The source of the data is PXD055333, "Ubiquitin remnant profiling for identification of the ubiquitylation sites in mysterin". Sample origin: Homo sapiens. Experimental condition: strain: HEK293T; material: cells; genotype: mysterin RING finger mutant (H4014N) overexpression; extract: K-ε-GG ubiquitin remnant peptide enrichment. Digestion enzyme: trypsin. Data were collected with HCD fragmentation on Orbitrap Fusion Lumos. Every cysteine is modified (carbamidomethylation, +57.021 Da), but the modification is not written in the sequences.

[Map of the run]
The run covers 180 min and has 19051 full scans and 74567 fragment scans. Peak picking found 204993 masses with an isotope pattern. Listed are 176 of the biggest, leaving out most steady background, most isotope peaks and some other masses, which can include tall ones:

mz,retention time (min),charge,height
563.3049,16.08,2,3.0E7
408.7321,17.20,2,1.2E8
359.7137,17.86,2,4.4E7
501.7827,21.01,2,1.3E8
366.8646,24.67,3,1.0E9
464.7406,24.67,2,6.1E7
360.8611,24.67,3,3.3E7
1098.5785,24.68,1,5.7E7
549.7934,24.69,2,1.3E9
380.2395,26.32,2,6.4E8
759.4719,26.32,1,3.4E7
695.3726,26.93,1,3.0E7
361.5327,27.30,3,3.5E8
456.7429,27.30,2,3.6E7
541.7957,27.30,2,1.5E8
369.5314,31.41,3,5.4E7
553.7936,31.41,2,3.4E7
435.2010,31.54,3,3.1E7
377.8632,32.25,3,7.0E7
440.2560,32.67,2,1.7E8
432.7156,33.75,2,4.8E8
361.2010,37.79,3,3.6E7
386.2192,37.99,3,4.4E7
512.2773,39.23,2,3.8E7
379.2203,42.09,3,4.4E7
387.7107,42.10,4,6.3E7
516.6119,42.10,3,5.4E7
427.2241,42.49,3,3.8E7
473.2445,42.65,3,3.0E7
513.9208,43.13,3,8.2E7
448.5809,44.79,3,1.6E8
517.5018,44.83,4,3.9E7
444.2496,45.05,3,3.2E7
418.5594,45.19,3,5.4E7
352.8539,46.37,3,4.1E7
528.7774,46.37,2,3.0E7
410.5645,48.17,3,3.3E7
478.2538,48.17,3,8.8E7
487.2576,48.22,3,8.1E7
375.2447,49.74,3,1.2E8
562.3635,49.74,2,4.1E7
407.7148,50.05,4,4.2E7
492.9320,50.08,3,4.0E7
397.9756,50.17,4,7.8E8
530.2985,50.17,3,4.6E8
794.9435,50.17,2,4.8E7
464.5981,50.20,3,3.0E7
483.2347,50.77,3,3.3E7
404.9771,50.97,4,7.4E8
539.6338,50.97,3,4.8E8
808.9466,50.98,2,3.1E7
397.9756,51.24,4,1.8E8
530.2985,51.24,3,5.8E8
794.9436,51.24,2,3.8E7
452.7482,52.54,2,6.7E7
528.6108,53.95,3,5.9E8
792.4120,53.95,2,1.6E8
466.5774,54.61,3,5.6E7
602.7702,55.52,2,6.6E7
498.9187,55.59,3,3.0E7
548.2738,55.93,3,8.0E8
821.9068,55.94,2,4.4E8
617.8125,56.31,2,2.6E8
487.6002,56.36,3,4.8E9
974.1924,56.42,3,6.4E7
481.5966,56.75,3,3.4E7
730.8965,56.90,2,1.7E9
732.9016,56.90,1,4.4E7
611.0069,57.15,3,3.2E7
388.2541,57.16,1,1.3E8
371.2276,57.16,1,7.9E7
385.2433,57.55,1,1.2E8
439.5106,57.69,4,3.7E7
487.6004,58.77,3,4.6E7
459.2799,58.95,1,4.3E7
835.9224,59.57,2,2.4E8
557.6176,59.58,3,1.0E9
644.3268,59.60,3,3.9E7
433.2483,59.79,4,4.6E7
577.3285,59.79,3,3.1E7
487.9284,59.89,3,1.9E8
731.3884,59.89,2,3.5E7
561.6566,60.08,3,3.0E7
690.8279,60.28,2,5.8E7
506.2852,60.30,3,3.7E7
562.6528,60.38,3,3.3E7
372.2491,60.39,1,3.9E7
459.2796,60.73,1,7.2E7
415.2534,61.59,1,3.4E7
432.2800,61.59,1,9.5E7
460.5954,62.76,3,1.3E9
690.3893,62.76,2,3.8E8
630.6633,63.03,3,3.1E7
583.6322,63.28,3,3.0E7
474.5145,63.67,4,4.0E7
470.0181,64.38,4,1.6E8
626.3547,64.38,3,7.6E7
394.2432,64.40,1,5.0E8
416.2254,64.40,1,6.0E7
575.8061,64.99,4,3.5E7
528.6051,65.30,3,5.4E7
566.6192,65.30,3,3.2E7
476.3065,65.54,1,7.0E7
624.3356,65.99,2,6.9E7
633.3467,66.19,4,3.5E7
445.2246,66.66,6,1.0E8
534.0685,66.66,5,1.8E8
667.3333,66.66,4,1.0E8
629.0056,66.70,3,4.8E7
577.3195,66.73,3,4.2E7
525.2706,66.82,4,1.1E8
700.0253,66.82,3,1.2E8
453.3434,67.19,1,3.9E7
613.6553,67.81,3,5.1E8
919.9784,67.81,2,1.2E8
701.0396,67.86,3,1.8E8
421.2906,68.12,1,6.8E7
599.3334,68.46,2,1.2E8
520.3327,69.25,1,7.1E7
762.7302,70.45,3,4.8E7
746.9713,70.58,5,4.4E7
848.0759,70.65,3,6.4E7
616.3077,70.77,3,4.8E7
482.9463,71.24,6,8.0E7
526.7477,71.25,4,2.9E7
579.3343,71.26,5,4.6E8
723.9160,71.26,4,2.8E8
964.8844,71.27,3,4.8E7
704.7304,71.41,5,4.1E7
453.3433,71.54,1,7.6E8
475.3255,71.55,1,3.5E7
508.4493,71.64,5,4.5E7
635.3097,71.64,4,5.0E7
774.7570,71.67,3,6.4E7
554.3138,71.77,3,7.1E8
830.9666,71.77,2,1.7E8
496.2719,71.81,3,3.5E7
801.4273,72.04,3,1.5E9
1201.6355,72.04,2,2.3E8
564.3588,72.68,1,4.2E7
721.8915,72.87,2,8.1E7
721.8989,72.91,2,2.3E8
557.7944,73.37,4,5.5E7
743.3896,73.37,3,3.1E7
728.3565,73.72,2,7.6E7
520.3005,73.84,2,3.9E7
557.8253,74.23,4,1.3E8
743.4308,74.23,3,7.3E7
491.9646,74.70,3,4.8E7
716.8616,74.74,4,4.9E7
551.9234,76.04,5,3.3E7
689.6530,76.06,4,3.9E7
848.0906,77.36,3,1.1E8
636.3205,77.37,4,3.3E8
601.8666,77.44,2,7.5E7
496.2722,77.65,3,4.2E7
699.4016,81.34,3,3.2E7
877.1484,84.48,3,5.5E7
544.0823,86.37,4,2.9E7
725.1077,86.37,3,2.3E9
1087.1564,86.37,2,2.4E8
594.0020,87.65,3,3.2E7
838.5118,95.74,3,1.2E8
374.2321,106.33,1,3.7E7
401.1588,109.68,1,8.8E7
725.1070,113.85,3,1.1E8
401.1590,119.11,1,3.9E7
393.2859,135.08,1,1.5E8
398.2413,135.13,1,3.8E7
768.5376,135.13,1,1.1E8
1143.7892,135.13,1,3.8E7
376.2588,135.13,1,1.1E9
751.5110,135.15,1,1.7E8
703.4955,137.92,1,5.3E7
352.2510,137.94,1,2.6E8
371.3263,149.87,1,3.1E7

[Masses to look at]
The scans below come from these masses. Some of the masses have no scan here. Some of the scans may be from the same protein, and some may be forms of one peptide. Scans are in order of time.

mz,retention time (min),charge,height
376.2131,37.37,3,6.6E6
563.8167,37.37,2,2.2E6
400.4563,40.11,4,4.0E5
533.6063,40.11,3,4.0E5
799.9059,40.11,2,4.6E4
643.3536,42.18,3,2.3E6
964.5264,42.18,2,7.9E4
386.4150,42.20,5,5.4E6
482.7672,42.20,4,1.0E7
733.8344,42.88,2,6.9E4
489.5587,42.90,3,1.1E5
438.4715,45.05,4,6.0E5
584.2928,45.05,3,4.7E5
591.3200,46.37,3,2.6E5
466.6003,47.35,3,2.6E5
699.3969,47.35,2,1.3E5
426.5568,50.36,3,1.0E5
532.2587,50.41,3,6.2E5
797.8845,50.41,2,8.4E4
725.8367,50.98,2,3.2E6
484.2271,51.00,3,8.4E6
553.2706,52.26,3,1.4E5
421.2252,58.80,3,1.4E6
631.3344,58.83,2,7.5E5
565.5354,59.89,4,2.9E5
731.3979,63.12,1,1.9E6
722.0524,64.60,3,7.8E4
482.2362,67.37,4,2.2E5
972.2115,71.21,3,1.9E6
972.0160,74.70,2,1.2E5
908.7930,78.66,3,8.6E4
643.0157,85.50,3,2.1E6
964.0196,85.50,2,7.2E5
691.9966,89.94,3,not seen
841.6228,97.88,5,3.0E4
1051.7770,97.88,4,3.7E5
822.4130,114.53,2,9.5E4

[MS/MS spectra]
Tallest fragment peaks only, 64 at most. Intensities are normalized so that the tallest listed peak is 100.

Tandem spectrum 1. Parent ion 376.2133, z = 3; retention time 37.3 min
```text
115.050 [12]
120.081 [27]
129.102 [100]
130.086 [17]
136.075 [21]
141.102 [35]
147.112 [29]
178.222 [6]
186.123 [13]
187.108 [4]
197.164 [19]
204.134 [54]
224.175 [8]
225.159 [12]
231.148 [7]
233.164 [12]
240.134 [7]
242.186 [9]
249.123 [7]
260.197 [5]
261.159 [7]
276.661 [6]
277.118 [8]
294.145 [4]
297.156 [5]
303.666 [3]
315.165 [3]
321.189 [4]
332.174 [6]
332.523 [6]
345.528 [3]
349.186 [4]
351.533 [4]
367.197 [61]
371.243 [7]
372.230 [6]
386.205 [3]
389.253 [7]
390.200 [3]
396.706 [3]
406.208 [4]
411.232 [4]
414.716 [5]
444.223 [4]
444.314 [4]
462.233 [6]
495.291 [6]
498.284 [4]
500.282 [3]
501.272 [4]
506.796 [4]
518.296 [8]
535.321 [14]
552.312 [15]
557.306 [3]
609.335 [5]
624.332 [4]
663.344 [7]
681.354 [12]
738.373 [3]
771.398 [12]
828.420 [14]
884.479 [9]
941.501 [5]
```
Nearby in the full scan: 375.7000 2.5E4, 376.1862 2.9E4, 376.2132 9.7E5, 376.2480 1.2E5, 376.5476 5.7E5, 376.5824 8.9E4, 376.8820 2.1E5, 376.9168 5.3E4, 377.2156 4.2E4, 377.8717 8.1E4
Peak assignments: {"y_1 +K": 147.112, "y_2 +G": 204.134, "y_3 +Y": 367.197, "y_4 +K(+114.04)": 609.335, "y_5 +E": 738.373, "b_2 +KL": 242.186, "b_3 +F": 389.253, "b_4 +E": 518.296, "y_1-H2O": 129.102, "y_1-NH3": 130.086, "y_2-NH3": 187.108, "y_3-H2O": 349.186, "b_2-H2O": 224.175, "b_2-NH3": 225.159, "b_3-H2O": 371.243, "b_3-NH3": 372.230, "b_3-H2O^2": 186.123, "b_4-H2O": 500.282, "b_4-NH3": 501.272, "internal LF-CO": 233.164, "internal FE-CO": 249.123, "internal LF": 261.159, "internal FE": 277.118, "internal LFE": 390.200, "internal K(+114.04)Y": 406.208, "imm. F": 120.081, "imm. Y": 136.075}
Rank 1: KLFEK(+114.04)YGK
Assignment confidence: 99%
Also possible: none

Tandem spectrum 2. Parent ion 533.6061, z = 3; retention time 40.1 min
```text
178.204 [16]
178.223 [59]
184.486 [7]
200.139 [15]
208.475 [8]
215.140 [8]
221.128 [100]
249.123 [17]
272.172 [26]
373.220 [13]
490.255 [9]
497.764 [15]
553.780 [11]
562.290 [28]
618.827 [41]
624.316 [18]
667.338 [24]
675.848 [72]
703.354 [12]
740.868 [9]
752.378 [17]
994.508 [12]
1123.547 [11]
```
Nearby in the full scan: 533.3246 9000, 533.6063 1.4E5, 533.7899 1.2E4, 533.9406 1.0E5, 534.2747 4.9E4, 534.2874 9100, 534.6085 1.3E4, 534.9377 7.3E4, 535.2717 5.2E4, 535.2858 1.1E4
Peak assignments: {"y_2 +PR": 272.172, "y_3 +T": 373.220, "y_5 +NH": 624.316, "y_6 +Q": 752.378, "y_7 +K(+114.04)": 994.508, "y_7^2": 497.764, "y_8 +E": 1123.547, "y_8^2": 562.290, "y_9^2 +L": 618.827, "y_10^2 +N": 675.848, "b_2 +TF": 249.123, "y_8-NH3^2": 553.780, "y_10-NH3^2": 667.338, "y_11-NH3^2": 740.868, "a_2": 221.128}
Rank 1: TFNLEK(+114.04)QNHTPR
Assignment confidence: 99%
Also possible: none

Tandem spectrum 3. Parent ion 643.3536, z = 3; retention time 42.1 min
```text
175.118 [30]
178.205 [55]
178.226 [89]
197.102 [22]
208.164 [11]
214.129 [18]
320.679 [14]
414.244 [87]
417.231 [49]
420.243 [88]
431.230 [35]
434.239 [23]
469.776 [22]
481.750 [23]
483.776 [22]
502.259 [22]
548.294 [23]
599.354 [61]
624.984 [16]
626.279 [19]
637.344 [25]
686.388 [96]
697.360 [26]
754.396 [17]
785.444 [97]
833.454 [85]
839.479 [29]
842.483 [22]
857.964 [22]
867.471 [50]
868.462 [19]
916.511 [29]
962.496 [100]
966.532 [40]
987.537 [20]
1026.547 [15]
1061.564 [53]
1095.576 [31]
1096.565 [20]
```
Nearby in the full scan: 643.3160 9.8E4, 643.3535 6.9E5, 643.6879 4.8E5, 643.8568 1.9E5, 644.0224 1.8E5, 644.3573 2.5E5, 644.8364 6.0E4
Peak assignments: {"y_1 +R": 175.118, "y_4 +PAA": 414.244, "y_6 +GK": 599.354, "y_7 +S": 686.388, "y_8 +F": 833.454, "y_8^2": 417.231, "y_9 +E": 962.496, "y_9^2": 481.750, "y_10 +V": 1061.564, "y_16^2": 857.964, "b_2 +GR": 214.129, "b_6": 697.360, "b_7 +G": 754.396, "b_8 +I": 867.471, "b_8^2": 434.239, "b_9 +V": 966.532, "b_9^2": 483.776, "b_10 +E": 1095.576, "b_10^2": 548.294, "b_2-NH3": 197.102, "b_17-H2O^2": 868.462, "a_8": 839.479, "precursor-H2O^3": 637.344}
Rank 1: GRPSGK(+114.04)GIVEFSGKPAAR
Assignment confidence: 99%
Also possible: none

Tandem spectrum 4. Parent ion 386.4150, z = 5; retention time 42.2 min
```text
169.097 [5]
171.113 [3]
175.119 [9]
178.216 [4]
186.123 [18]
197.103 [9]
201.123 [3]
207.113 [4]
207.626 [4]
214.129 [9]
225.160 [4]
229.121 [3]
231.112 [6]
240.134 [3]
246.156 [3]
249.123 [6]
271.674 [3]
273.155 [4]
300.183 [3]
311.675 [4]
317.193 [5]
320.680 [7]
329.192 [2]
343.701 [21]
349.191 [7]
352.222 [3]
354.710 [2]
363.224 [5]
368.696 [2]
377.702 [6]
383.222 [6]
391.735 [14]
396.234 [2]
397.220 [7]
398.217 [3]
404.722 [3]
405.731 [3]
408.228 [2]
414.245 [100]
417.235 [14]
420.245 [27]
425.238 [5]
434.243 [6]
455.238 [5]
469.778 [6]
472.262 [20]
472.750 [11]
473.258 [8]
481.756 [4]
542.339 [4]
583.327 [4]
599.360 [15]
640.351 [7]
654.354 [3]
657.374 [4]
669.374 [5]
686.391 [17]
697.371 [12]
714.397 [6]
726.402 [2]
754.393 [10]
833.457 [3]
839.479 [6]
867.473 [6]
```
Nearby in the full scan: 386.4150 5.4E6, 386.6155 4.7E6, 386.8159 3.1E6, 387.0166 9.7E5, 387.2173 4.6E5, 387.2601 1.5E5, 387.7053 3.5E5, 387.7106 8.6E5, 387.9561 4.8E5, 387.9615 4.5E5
The same neutral mass as scan 3, at another charge and at about the same time. Recurring here: scan 3's b_8^2, y_1, y_4, y_6, y_7, y_8, y_8^2 and y_9^2.
Peak assignments: {"y_1 +R": 175.119, "y_2 +A": 246.156, "y_3 +A": 317.193, "y_4 +P": 414.245, "y_4^2": 207.626, "y_5 +K": 542.339, "y_5^2": 271.674, "y_6 +G": 599.360, "y_6^2": 300.183, "y_7 +S": 686.391, "y_7^2": 343.701, "y_8 +F": 833.457, "y_8^2": 417.235, "y_9^2 +E": 481.756, "b_2 +GR": 214.129, "b_4 +PS": 398.217, "b_5 +G": 455.238, "b_6 +K(+114.04)": 697.371, "b_6^2": 349.191, "b_7 +G": 754.393, "b_7^2": 377.702, "b_8 +I": 867.473, "b_8^2": 434.243, "y_4-H2O": 396.234, "y_4-NH3": 397.220, "y_7-NH3": 669.374, "y_8-H2O^2": 408.228, "y_9-H2O^2": 472.750, "b_2-NH3": 197.103, "b_7-H2O^2": 368.696, "b_8-H2O^2": 425.238, "a_7": 726.402, "a_8": 839.479, "internal PA": 169.097, "internal GI": 171.113, "internal GK": 186.123, "internal PAA": 240.134, "internal SGK": 273.155, "internal PSGK(+114.04)GI": 654.354}
Rank 1: GRPSGK(+114.04)GIVEFSGKPAAR
Assignment confidence: 99%
Also possible: none

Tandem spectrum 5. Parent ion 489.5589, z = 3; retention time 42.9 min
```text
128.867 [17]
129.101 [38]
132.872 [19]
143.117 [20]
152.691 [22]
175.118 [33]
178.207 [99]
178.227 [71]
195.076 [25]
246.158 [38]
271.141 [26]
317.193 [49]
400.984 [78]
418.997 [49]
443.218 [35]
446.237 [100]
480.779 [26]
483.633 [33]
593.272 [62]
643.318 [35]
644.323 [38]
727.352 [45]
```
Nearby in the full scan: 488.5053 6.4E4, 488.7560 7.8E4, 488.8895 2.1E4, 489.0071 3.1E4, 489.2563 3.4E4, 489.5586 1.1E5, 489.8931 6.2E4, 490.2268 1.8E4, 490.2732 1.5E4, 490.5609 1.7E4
Peak assignments: {"y_1 +R": 175.118, "y_2 +A": 246.158, "y_3 +A": 317.193, "y_4 +E": 446.237, "y_5 +M(+15.99)": 593.272, "b_5-H2O": 727.352}
Rank 1: EK(+114.04)LEMEM(+15.99)EAAR
Assignment confidence: 98%
Also possible: none

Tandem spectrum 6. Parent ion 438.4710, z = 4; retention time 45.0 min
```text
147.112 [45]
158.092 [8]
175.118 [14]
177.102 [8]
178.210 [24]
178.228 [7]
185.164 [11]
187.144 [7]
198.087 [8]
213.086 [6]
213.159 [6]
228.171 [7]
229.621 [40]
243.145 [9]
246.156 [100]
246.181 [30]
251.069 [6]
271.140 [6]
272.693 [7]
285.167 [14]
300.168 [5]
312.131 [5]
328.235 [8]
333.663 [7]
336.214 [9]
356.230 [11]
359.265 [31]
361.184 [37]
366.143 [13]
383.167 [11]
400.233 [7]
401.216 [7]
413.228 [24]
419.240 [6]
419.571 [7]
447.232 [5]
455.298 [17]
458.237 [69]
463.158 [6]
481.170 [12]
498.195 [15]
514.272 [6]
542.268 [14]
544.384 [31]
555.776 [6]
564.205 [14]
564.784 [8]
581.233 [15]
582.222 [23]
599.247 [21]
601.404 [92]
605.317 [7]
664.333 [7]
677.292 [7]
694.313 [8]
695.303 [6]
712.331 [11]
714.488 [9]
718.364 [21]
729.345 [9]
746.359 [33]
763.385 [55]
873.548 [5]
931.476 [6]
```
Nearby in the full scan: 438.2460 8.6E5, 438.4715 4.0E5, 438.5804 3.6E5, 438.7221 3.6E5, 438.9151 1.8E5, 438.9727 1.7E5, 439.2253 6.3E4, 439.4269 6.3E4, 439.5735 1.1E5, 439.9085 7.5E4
Peak assignments: {"y_1 +R": 175.118, "y_2 +A": 246.156, "y_3 +D": 361.184, "y_4 +P": 458.237, "y_4^2": 229.621, "b_2 +RQ": 285.167, "b_3 +Q": 413.228, "b_4 +E": 542.268, "b_6 +GF": 746.359, "y_1-NH3": 158.092, "b_9-H2O^2": 564.784, "a_4": 514.272, "a_6": 718.364, "internal K(+114.04)GT": 401.216, "internal GFK(+114.04)": 447.232}
Rank 1: RQQEGFK(+114.04)GTFPDAR
Assignment confidence: 99%
Also possible: none

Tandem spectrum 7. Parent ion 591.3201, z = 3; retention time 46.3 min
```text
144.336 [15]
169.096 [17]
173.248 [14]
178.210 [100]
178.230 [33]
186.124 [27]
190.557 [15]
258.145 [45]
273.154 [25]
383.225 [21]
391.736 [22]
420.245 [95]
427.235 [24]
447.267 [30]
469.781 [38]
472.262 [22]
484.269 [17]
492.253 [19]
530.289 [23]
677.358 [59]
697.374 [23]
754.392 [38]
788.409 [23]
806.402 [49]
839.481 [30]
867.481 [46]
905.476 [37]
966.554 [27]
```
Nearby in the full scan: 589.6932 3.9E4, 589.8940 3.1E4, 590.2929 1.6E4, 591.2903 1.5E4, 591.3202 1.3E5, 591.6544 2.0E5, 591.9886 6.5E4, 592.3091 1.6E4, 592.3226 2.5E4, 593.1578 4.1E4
Compared with scan 4, the neutral mass is about 156.10 Da lighter. The peaks in common include that scan's b_6, b_7 and b_8. Moved by the same mass: that scan's y_4 to 258.145 (y_3 here), y_7 to 530.289 (y_6 here), y_8 to 677.358 (y_7 here).
Peak assignments: {"y_3 +PAA": 258.145, "y_6 +SGK": 530.289, "y_7 +F": 677.358, "y_8 +E": 806.402, "y_9 +V": 905.476, "b_6": 697.374, "b_7 +G": 754.392, "b_8 +I": 867.481, "b_9 +V": 966.554, "y_8-H2O": 788.409, "a_8": 839.481, "internal SGK": 273.154}
Rank 1: GRPSGK(+114.04)GIVEFSGKPAA
Assignment confidence: 90%
Also possible: none

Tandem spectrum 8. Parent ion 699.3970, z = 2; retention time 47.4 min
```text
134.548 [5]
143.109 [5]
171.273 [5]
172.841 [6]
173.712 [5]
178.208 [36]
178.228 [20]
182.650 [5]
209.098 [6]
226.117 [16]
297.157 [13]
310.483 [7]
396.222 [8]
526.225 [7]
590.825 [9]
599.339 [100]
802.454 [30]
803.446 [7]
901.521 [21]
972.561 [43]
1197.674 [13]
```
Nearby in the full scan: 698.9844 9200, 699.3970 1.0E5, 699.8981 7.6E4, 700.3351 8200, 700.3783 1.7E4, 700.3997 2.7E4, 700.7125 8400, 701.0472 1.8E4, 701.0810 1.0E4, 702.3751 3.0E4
Peak assignments: {"y_6": 802.454, "y_7 +V": 901.521, "y_8 +A": 972.561, "y_10 +PQ": 1197.674, "y_10^2": 599.339, "y_10-NH3^2": 590.825, "internal PQ": 226.117, "internal PQA": 297.157, "internal PQAV": 396.222}
Rank 1: LSPQAVNSIAK(+114.04)R
Assignment confidence: 90%
Also possible: none

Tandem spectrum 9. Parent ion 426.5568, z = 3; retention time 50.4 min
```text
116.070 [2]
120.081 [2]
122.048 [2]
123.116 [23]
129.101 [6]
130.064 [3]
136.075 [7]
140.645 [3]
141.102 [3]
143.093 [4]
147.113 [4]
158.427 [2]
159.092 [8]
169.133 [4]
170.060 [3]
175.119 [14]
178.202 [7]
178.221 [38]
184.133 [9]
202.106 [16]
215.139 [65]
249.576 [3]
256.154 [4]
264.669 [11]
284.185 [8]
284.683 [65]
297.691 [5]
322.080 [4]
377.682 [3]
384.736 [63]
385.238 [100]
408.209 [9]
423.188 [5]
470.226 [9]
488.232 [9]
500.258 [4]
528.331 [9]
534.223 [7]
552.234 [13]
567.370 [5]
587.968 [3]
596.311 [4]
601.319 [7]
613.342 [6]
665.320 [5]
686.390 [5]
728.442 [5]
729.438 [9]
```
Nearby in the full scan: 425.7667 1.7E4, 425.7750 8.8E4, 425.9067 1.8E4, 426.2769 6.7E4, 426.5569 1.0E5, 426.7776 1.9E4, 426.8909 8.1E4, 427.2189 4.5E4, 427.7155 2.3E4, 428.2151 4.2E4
Peak assignments: {"y_1 +K": 147.113, "y_3 +M(+15.99)E": 423.188, "y_4 +E": 552.234, "y_5 +I": 665.320, "b_3 +WK(+114.04)A": 500.258, "b_4 +L": 613.342, "y_1-H2O": 129.101, "y_4-CH4SO": 488.232, "y_4-H2O": 534.223, "y_5-CH4SO": 601.319, "b_4-NH3": 596.311, "imm. W": 159.092}
Rank 1: WK(+114.04)ALIEM(+15.99)EK
Assignment confidence: 90%
Also possible: none

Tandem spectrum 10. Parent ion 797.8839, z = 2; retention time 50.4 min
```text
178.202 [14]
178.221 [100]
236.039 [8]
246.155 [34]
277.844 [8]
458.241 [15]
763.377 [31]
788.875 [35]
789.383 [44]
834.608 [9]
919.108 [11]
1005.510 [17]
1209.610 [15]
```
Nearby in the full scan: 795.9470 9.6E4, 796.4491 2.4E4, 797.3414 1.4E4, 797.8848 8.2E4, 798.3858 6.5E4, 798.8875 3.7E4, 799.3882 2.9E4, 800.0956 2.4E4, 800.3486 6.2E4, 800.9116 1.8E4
Peak assignments: {"y_2 +AR": 246.155, "y_4 +PD": 458.241, "y_7 +GTF": 763.377, "y_8 +K(+114.04)": 1005.510, "y_10 +GF": 1209.610, "precursor-H2O^2": 788.875, "precursor-NH3^2": 789.383}
Rank 1: QQEGFK(+114.04)GTFPDAR
Assignment confidence: 90%
Also possible: none

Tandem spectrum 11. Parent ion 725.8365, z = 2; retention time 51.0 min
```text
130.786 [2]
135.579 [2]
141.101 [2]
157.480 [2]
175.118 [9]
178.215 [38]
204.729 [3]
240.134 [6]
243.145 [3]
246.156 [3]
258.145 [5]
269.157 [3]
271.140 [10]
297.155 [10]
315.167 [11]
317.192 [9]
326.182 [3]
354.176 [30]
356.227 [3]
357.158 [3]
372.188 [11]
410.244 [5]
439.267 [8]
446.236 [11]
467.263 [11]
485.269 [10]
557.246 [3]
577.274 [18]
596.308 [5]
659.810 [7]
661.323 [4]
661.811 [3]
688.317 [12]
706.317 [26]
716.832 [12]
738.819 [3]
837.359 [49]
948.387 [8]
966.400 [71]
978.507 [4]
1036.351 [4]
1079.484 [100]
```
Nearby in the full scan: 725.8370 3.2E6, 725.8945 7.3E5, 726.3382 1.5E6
Against scan 5, this peptide measures about 16.00 Da lighter. Shared peaks include scan 5's y_1, y_2, y_3 and y_4. Moved by the same mass: that scan's y_5 to 577.274.
Peak assignments: {"y_1 +R": 175.118, "y_2 +A": 246.156, "y_3 +A": 317.192, "y_4 +E": 446.236, "y_5 +M": 577.274, "y_6 +E": 706.317, "y_7 +M": 837.359, "y_8 +E": 966.400, "y_9 +L": 1079.484, "y_10^2 +K(+114.04)": 661.323, "b_2 +EK(+114.04)": 372.188, "b_3 +L": 485.269, "y_8-H2O": 948.387, "b_2-H2O": 354.176, "b_3-H2O": 467.263, "b_4-H2O": 596.308, "precursor-H2O^2": 716.832, "internal K(+114.04)L": 356.227}
Rank 1: EK(+114.04)LEMEMEAAR
Assignment confidence: 99%
Also possible: none

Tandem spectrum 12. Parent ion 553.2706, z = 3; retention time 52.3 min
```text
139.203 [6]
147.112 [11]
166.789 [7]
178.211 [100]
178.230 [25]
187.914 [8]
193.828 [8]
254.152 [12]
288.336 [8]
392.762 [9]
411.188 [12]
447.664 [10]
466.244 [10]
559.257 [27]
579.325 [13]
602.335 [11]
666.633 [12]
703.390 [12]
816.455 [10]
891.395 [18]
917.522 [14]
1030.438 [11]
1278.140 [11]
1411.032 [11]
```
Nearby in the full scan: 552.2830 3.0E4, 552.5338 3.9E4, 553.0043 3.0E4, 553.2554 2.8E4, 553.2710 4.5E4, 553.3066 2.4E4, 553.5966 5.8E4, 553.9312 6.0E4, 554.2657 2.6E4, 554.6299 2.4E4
Peak assignments: {"y_4": 602.335, "y_5 +T": 703.390, "y_6 +L": 816.455, "y_7^2 +D": 466.244}
Rank 1: HMDITEDLTNK(+114.04)AR
Assignment confidence: 90%
Also possible: none

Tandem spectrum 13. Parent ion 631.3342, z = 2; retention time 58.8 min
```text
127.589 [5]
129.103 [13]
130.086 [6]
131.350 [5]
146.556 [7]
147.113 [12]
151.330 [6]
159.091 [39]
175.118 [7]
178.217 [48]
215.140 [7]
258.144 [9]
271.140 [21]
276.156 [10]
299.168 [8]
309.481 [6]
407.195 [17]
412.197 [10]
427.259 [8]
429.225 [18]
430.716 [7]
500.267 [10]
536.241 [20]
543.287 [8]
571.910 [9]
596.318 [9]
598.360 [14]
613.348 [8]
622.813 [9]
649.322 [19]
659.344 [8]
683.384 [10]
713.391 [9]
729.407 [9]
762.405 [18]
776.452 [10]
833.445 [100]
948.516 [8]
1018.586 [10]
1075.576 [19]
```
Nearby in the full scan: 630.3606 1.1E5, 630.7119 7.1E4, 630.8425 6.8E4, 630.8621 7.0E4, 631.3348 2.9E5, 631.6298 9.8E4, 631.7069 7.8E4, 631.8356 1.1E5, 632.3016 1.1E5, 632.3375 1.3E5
Against scan 9, the neutral mass is about 15.99 Da lighter. Recurring here: that scan's b_3, b_4 and y_1. Moved by the same mass: that scan's y_3 to 407.195, y_4 to 536.241, y_5 to 649.322.
Peak assignments: {"y_1 +K": 147.113, "y_2 +E": 276.156, "y_3 +M": 407.195, "y_4 +E": 536.241, "y_5 +I": 649.322, "y_6 +L": 762.405, "y_7 +A": 833.445, "y_8 +K(+114.04)": 1075.576, "b_2 +WK(+114.04)": 429.225, "b_3 +A": 500.267, "b_4 +L": 613.348, "y_1-H2O": 129.103, "y_1-NH3": 130.086, "y_2-H2O": 258.144, "b_2-NH3": 412.197, "b_4-NH3": 596.318, "precursor-NH3^2": 622.813, "imm. W": 159.091}
Rank 1: WK(+114.04)ALIEMEK
Assignment confidence: 99%
Also possible: none

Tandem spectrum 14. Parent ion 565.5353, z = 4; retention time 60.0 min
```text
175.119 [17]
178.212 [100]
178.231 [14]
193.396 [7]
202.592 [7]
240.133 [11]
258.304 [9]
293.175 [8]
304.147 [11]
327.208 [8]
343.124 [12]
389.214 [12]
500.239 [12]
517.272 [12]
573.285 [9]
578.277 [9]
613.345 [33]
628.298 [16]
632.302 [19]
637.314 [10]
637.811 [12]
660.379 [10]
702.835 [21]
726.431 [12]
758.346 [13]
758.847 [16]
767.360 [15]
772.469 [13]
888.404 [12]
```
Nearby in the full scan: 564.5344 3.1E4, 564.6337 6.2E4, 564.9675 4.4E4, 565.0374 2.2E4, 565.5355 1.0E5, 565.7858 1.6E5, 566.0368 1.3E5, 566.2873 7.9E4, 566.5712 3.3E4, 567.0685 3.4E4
Peak assignments: {"y_1 +R": 175.119, "y_3 +VD": 389.214, "y_4 +Q": 517.272, "y_5 +D": 632.302, "y_7 +QQ": 888.404, "y_10^2 +EKQ": 637.314, "y_11^2 +M": 702.835, "y_12^2 +E": 767.360, "b_4": 613.345, "b_5 +I": 726.431, "y_4-NH3": 500.239, "y_10-H2O^2": 628.298, "y_12-H2O^2": 758.346, "y_12-NH3^2": 758.847, "y_10^2 M+1": 637.811}
Rank 1: WK(+114.04)ALIEMEKQQQDQVDR
Assignment confidence: 99%
Also possible: none

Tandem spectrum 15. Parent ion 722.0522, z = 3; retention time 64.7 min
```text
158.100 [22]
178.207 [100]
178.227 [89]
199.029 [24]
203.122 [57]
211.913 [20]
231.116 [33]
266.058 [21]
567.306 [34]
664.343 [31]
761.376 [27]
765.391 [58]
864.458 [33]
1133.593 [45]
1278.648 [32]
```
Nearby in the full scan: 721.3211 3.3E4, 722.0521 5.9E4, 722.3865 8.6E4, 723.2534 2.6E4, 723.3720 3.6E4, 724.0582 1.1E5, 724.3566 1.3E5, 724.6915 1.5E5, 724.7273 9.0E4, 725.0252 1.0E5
Peak assignments: {"y_5": 664.343, "y_6 +T": 765.391, "y_7 +V": 864.458, "y_10 +PAT": 1133.593, "y_10^2": 567.306, "b_2 +MV": 231.116, "a_2": 203.122}
Rank 1: MVLTTK(+114.04)VGSPATVTFQQNK
Assignment confidence: 90%
Also possible: none

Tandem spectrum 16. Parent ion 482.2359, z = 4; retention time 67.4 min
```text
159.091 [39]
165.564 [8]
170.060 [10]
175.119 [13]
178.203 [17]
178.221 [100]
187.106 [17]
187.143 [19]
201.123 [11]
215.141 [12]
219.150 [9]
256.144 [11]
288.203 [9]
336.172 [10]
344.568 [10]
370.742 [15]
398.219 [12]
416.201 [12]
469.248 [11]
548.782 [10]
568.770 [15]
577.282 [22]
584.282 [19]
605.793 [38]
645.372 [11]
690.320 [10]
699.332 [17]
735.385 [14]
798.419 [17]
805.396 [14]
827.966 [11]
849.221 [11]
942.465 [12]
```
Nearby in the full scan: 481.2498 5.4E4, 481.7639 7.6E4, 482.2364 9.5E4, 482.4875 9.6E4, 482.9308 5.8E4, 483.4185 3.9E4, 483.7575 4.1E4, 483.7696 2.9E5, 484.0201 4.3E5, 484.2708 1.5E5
Peak assignments: {"y_1 +R": 175.119, "y_2 +I": 288.203, "y_4 +DK(+114.04)": 645.372, "y_5 +C": 805.396, "y_6 +H": 942.465, "y_8^2 +PN": 577.282, "y_9^2 +G": 605.793, "y_8-NH3^2": 568.770, "y_10-NH3^2": 690.320, "imm. W": 159.091}
Rank 1: WFVPWGPNHCDK(+114.04)IR
Assignment confidence: 99%
Also possible: none

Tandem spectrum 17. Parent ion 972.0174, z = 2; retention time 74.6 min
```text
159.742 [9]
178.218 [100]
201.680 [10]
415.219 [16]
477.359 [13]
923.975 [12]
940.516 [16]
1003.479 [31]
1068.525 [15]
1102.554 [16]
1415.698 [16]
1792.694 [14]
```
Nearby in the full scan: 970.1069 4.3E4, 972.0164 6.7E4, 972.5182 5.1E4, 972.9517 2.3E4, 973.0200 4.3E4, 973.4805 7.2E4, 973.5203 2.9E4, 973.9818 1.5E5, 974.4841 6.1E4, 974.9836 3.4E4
Peak assignments: {"y_8": 1003.479, "y_9 +V": 1102.554, "b_4": 415.219}
Rank 1: TLAEIAK(+114.04)VELDNM(+15.99)PLR
Assignment confidence: 60%
Also possible: none of these (40%)

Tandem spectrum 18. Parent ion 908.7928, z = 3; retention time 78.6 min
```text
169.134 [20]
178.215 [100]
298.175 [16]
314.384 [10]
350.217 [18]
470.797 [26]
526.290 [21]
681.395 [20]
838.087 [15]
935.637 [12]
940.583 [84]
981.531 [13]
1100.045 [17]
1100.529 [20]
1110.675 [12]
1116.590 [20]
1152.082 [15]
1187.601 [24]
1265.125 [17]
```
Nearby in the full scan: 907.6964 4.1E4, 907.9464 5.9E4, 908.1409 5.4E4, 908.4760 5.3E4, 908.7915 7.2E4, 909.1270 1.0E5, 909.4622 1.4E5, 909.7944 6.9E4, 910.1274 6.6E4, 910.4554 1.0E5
Peak assignments: {"y_7": 940.583, "y_7^2": 470.797, "y_9 +GL": 1110.675, "y_18^2": 1100.045, "b_3 +PVT": 298.175, "b_5 +VE": 526.290, "a_2": 169.134, "internal PEK(+114.04)LV": 681.395}
Rank 1: PVTVEPM(+15.99)DQLDDEEGLPEK(+114.04)LVIK
Assignment confidence: 50%
Also possible: PVTVEPM(+15.99)DQLDDEEGLPEKLVIK(+114.04) (5%); none of these (45%)

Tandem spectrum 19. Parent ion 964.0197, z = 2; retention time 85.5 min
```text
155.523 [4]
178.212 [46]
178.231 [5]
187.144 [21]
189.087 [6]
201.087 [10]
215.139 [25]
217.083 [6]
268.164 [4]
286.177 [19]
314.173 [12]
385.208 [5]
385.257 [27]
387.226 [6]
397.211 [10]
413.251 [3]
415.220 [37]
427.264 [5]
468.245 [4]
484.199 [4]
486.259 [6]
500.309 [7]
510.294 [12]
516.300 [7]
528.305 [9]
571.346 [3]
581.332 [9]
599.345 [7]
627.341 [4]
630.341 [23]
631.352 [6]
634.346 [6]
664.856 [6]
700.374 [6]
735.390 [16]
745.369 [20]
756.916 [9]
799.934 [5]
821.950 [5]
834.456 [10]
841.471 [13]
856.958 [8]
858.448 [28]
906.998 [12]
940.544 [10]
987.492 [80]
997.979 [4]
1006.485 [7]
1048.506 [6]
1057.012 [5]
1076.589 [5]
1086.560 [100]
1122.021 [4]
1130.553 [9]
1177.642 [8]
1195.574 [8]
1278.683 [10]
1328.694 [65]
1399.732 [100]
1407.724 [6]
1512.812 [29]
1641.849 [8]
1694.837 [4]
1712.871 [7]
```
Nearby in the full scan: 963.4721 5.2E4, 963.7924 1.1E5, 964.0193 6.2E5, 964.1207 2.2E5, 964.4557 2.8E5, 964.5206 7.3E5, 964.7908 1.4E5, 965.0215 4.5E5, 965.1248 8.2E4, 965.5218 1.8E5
Peak assignments: {"y_3 +PLR": 385.257, "y_4 +M": 516.300, "y_5 +N": 630.341, "y_6 +D": 745.369, "y_7 +L": 858.448, "y_8 +E": 987.492, "y_9 +V": 1086.560, "y_10 +K(+114.04)": 1328.694, "y_10^2": 664.856, "y_11 +A": 1399.732, "y_11^2": 700.374, "y_12 +I": 1512.812, "y_12^2": 756.916, "y_13 +E": 1641.849, "y_14 +A": 1712.871, "y_14^2": 856.958, "b_2 +TL": 215.139, "b_3 +A": 286.177, "b_4 +E": 415.220, "b_5 +I": 528.305, "b_6 +A": 599.345, "b_7 +K(+114.04)": 841.471, "b_8 +V": 940.544, "b_3-H2O": 268.164, "b_4-H2O": 397.211, "b_5-H2O": 510.294, "b_6-H2O": 581.332, "a_2": 187.144, "a_4": 387.226, "a_5": 500.309, "a_6": 571.346, "internal AE": 201.087, "internal LAE": 314.173, "internal AEIA": 385.208, "internal AK(+114.04)V": 413.251, "internal IAK(+114.04)": 427.264}
Rank 1: TLAEIAK(+114.04)VELDNMPLR
Assignment confidence: 99%
Also possible: none

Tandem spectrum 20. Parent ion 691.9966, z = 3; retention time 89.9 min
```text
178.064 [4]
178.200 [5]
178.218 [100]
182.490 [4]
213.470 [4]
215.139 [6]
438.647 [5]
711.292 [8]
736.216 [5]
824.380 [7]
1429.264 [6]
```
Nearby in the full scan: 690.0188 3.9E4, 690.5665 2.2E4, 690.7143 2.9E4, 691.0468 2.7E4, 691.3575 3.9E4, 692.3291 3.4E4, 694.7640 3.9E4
Peak assignments: {"y_5": 711.292, "y_6 +I": 824.380, "b_2 +LT": 215.139}
Rank 1: LTEFVADMTK(+114.04)IFDNCR
Assignment confidence: 60%
Also possible: none of these (40%)

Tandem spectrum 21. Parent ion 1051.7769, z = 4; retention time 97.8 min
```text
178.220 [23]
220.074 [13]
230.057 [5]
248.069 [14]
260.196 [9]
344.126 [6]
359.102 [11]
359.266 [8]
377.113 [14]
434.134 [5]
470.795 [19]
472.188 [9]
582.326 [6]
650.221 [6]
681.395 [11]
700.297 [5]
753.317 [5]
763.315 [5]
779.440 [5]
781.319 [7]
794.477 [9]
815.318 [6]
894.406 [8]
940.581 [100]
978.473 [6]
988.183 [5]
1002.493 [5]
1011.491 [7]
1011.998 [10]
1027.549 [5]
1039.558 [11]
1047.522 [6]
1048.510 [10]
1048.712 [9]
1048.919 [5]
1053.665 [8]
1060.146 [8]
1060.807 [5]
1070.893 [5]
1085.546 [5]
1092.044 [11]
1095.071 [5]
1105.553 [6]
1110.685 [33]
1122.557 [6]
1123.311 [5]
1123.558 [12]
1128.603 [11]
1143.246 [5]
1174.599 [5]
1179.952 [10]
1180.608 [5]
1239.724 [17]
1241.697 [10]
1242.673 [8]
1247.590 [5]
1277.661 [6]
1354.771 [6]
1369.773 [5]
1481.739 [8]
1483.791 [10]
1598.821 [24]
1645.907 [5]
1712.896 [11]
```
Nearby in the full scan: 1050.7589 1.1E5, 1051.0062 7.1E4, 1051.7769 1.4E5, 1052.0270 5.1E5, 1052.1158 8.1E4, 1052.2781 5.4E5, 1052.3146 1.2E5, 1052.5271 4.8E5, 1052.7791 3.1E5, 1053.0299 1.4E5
Peak assignments: {"y_2 +IK": 260.196, "y_3 +V": 359.266, "y_7": 940.581, "y_7^2": 470.795, "y_8 +L": 1053.665, "y_9 +G": 1110.685, "y_10 +E": 1239.724, "y_12 +DE": 1483.791, "y_13 +D": 1598.821, "y_18^2": 1092.044, "b_2 +CS": 248.069, "b_3 +E": 377.113, "b_4 +G": 434.134, "b_7 +SFL": 781.319, "b_8 +L": 894.406, "b_18^2": 1011.491, "b_2-H2O": 230.057, "b_3-H2O": 359.102, "b_6-H2O": 650.221, "b_7-H2O": 763.315, "b_18-H2O^2": 1002.493, "a_2": 220.074, "a_7": 753.317, "precursor-NH3^4": 1047.522, "internal PMD": 344.126, "internal PMDQ": 472.188, "internal LPEK(+114.04)": 582.326, "internal PEK(+114.04)LV": 681.395, "internal PMDQLD": 700.297, "internal PEK(+114.04)LVI": 794.477, "b_18^2 M+1": 1011.998}
Rank 1: CSEGSFLLTTFPRPVTVEPMDQLDDEEGLPEK(+114.04)LVIK
Assignment confidence: 90%
Also possible: none

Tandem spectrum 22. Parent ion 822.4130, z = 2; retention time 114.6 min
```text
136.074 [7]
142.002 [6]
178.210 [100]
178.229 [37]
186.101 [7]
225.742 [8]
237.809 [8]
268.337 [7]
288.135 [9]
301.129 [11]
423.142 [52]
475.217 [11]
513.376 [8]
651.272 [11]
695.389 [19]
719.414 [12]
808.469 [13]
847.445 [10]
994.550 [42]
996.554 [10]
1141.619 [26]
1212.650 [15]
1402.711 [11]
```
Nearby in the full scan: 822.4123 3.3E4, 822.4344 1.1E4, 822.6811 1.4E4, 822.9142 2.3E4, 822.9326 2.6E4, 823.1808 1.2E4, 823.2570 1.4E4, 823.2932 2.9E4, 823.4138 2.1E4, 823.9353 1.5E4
Peak assignments: {"y_5": 695.389, "y_6 +I": 808.469, "y_7 +W": 994.550, "y_8 +F": 1141.619, "y_9 +A": 1212.650, "b_3 +GWG": 301.129, "imm. Y": 136.074}
Rank 1: GWGMAFWIPFIYR
Assignment confidence: 99%
Also possible: none

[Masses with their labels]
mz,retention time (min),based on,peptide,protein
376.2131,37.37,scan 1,KLFEK(+114.04)YGK,NONO
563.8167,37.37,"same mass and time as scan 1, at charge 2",KLFEK(+114.04)YGK,NONO
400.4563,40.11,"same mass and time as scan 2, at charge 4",TFNLEK(+114.04)QNHTPR,NONO
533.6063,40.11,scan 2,TFNLEK(+114.04)QNHTPR,NONO
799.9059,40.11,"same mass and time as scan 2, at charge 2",TFNLEK(+114.04)QNHTPR,NONO
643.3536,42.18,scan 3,GRPSGK(+114.04)GIVEFSGKPAAR,NONO
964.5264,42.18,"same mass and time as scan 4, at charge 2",GRPSGK(+114.04)GIVEFSGKPAAR,NONO
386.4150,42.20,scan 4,GRPSGK(+114.04)GIVEFSGKPAAR,NONO
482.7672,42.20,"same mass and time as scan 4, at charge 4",GRPSGK(+114.04)GIVEFSGKPAAR,NONO
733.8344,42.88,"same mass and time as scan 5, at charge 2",EK(+114.04)LEMEM(+15.99)EAAR,NONO
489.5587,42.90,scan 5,EK(+114.04)LEMEM(+15.99)EAAR,NONO
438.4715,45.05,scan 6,RQQEGFK(+114.04)GTFPDAR,NONO
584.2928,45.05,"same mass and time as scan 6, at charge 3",RQQEGFK(+114.04)GTFPDAR,NONO
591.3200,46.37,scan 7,GRPSGK(+114.04)GIVEFSGKPAA,NONO
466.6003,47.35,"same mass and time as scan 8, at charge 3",LSPQAVNSIAK(+114.04)R,SRI
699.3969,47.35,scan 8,LSPQAVNSIAK(+114.04)R,SRI
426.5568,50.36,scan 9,WK(+114.04)ALIEM(+15.99)EK,NONO
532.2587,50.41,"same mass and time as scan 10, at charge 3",QQEGFK(+114.04)GTFPDAR,NONO
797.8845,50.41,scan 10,QQEGFK(+114.04)GTFPDAR,NONO
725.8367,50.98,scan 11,EK(+114.04)LEMEMEAAR,NONO
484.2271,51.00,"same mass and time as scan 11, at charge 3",EK(+114.04)LEMEMEAAR,NONO
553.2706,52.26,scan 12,HMDITEDLTNK(+114.04)AR,BPTF
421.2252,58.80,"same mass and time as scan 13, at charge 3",WK(+114.04)ALIEMEK,NONO
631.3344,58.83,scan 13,WK(+114.04)ALIEMEK,NONO
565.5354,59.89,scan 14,WK(+114.04)ALIEMEKQQQDQVDR,NONO
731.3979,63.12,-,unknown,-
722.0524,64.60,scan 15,MVLTTK(+114.04)VGSPATVTFQQNK,BPTF
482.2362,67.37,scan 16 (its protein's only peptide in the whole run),WFVPWGPNHCDK(+114.04)IR,WLS (rests on one peptide)
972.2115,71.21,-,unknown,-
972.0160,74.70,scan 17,TLAEIAK(+114.04)VELDNM(+15.99)PLR (uncertain),"NONO, if the peptide is right"
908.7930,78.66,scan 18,PVTVEPM(+15.99)DQLDDEEGLPEK(+114.04)LVIK (uncertain),"NONO, if the peptide is right"
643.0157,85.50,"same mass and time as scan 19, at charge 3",TLAEIAK(+114.04)VELDNMPLR,NONO
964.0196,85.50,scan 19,TLAEIAK(+114.04)VELDNMPLR,NONO
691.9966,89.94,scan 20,LTEFVADMTK(+114.04)IFDNCR (uncertain),"BPTF, if the peptide is right"
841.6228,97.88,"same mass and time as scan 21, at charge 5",CSEGSFLLTTFPRPVTVEPMDQLDDEEGLPEK(+114.04)LVIK,NONO
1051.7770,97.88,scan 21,CSEGSFLLTTFPRPVTVEPMDQLDDEEGLPEK(+114.04)LVIK,NONO
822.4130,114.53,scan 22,GWGMAFWIPFIYR,POP1

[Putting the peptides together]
- Scans 1, 2, 3, 4, 5, 6, 7, 9, 10, 11, 13, 14, 19 and 21: 11 peptides of Non-POU domain-containing octamer-binding protein (NONO, Q15233). These scans cover residues 6-17, 92-99, 120-135, 185-202, 208-243, 271-287, 294-304 and 365-378 of its 471 residues. Scans 17 and 18 may belong here too.
- Scans 12 and 15: 2 peptides of Nucleosome-remodeling factor subunit BPTF (BPTF, Q12830). These scans cover residues 530-542 and 2090-2108 of its 3046 residues. Scan 20 may belong here too.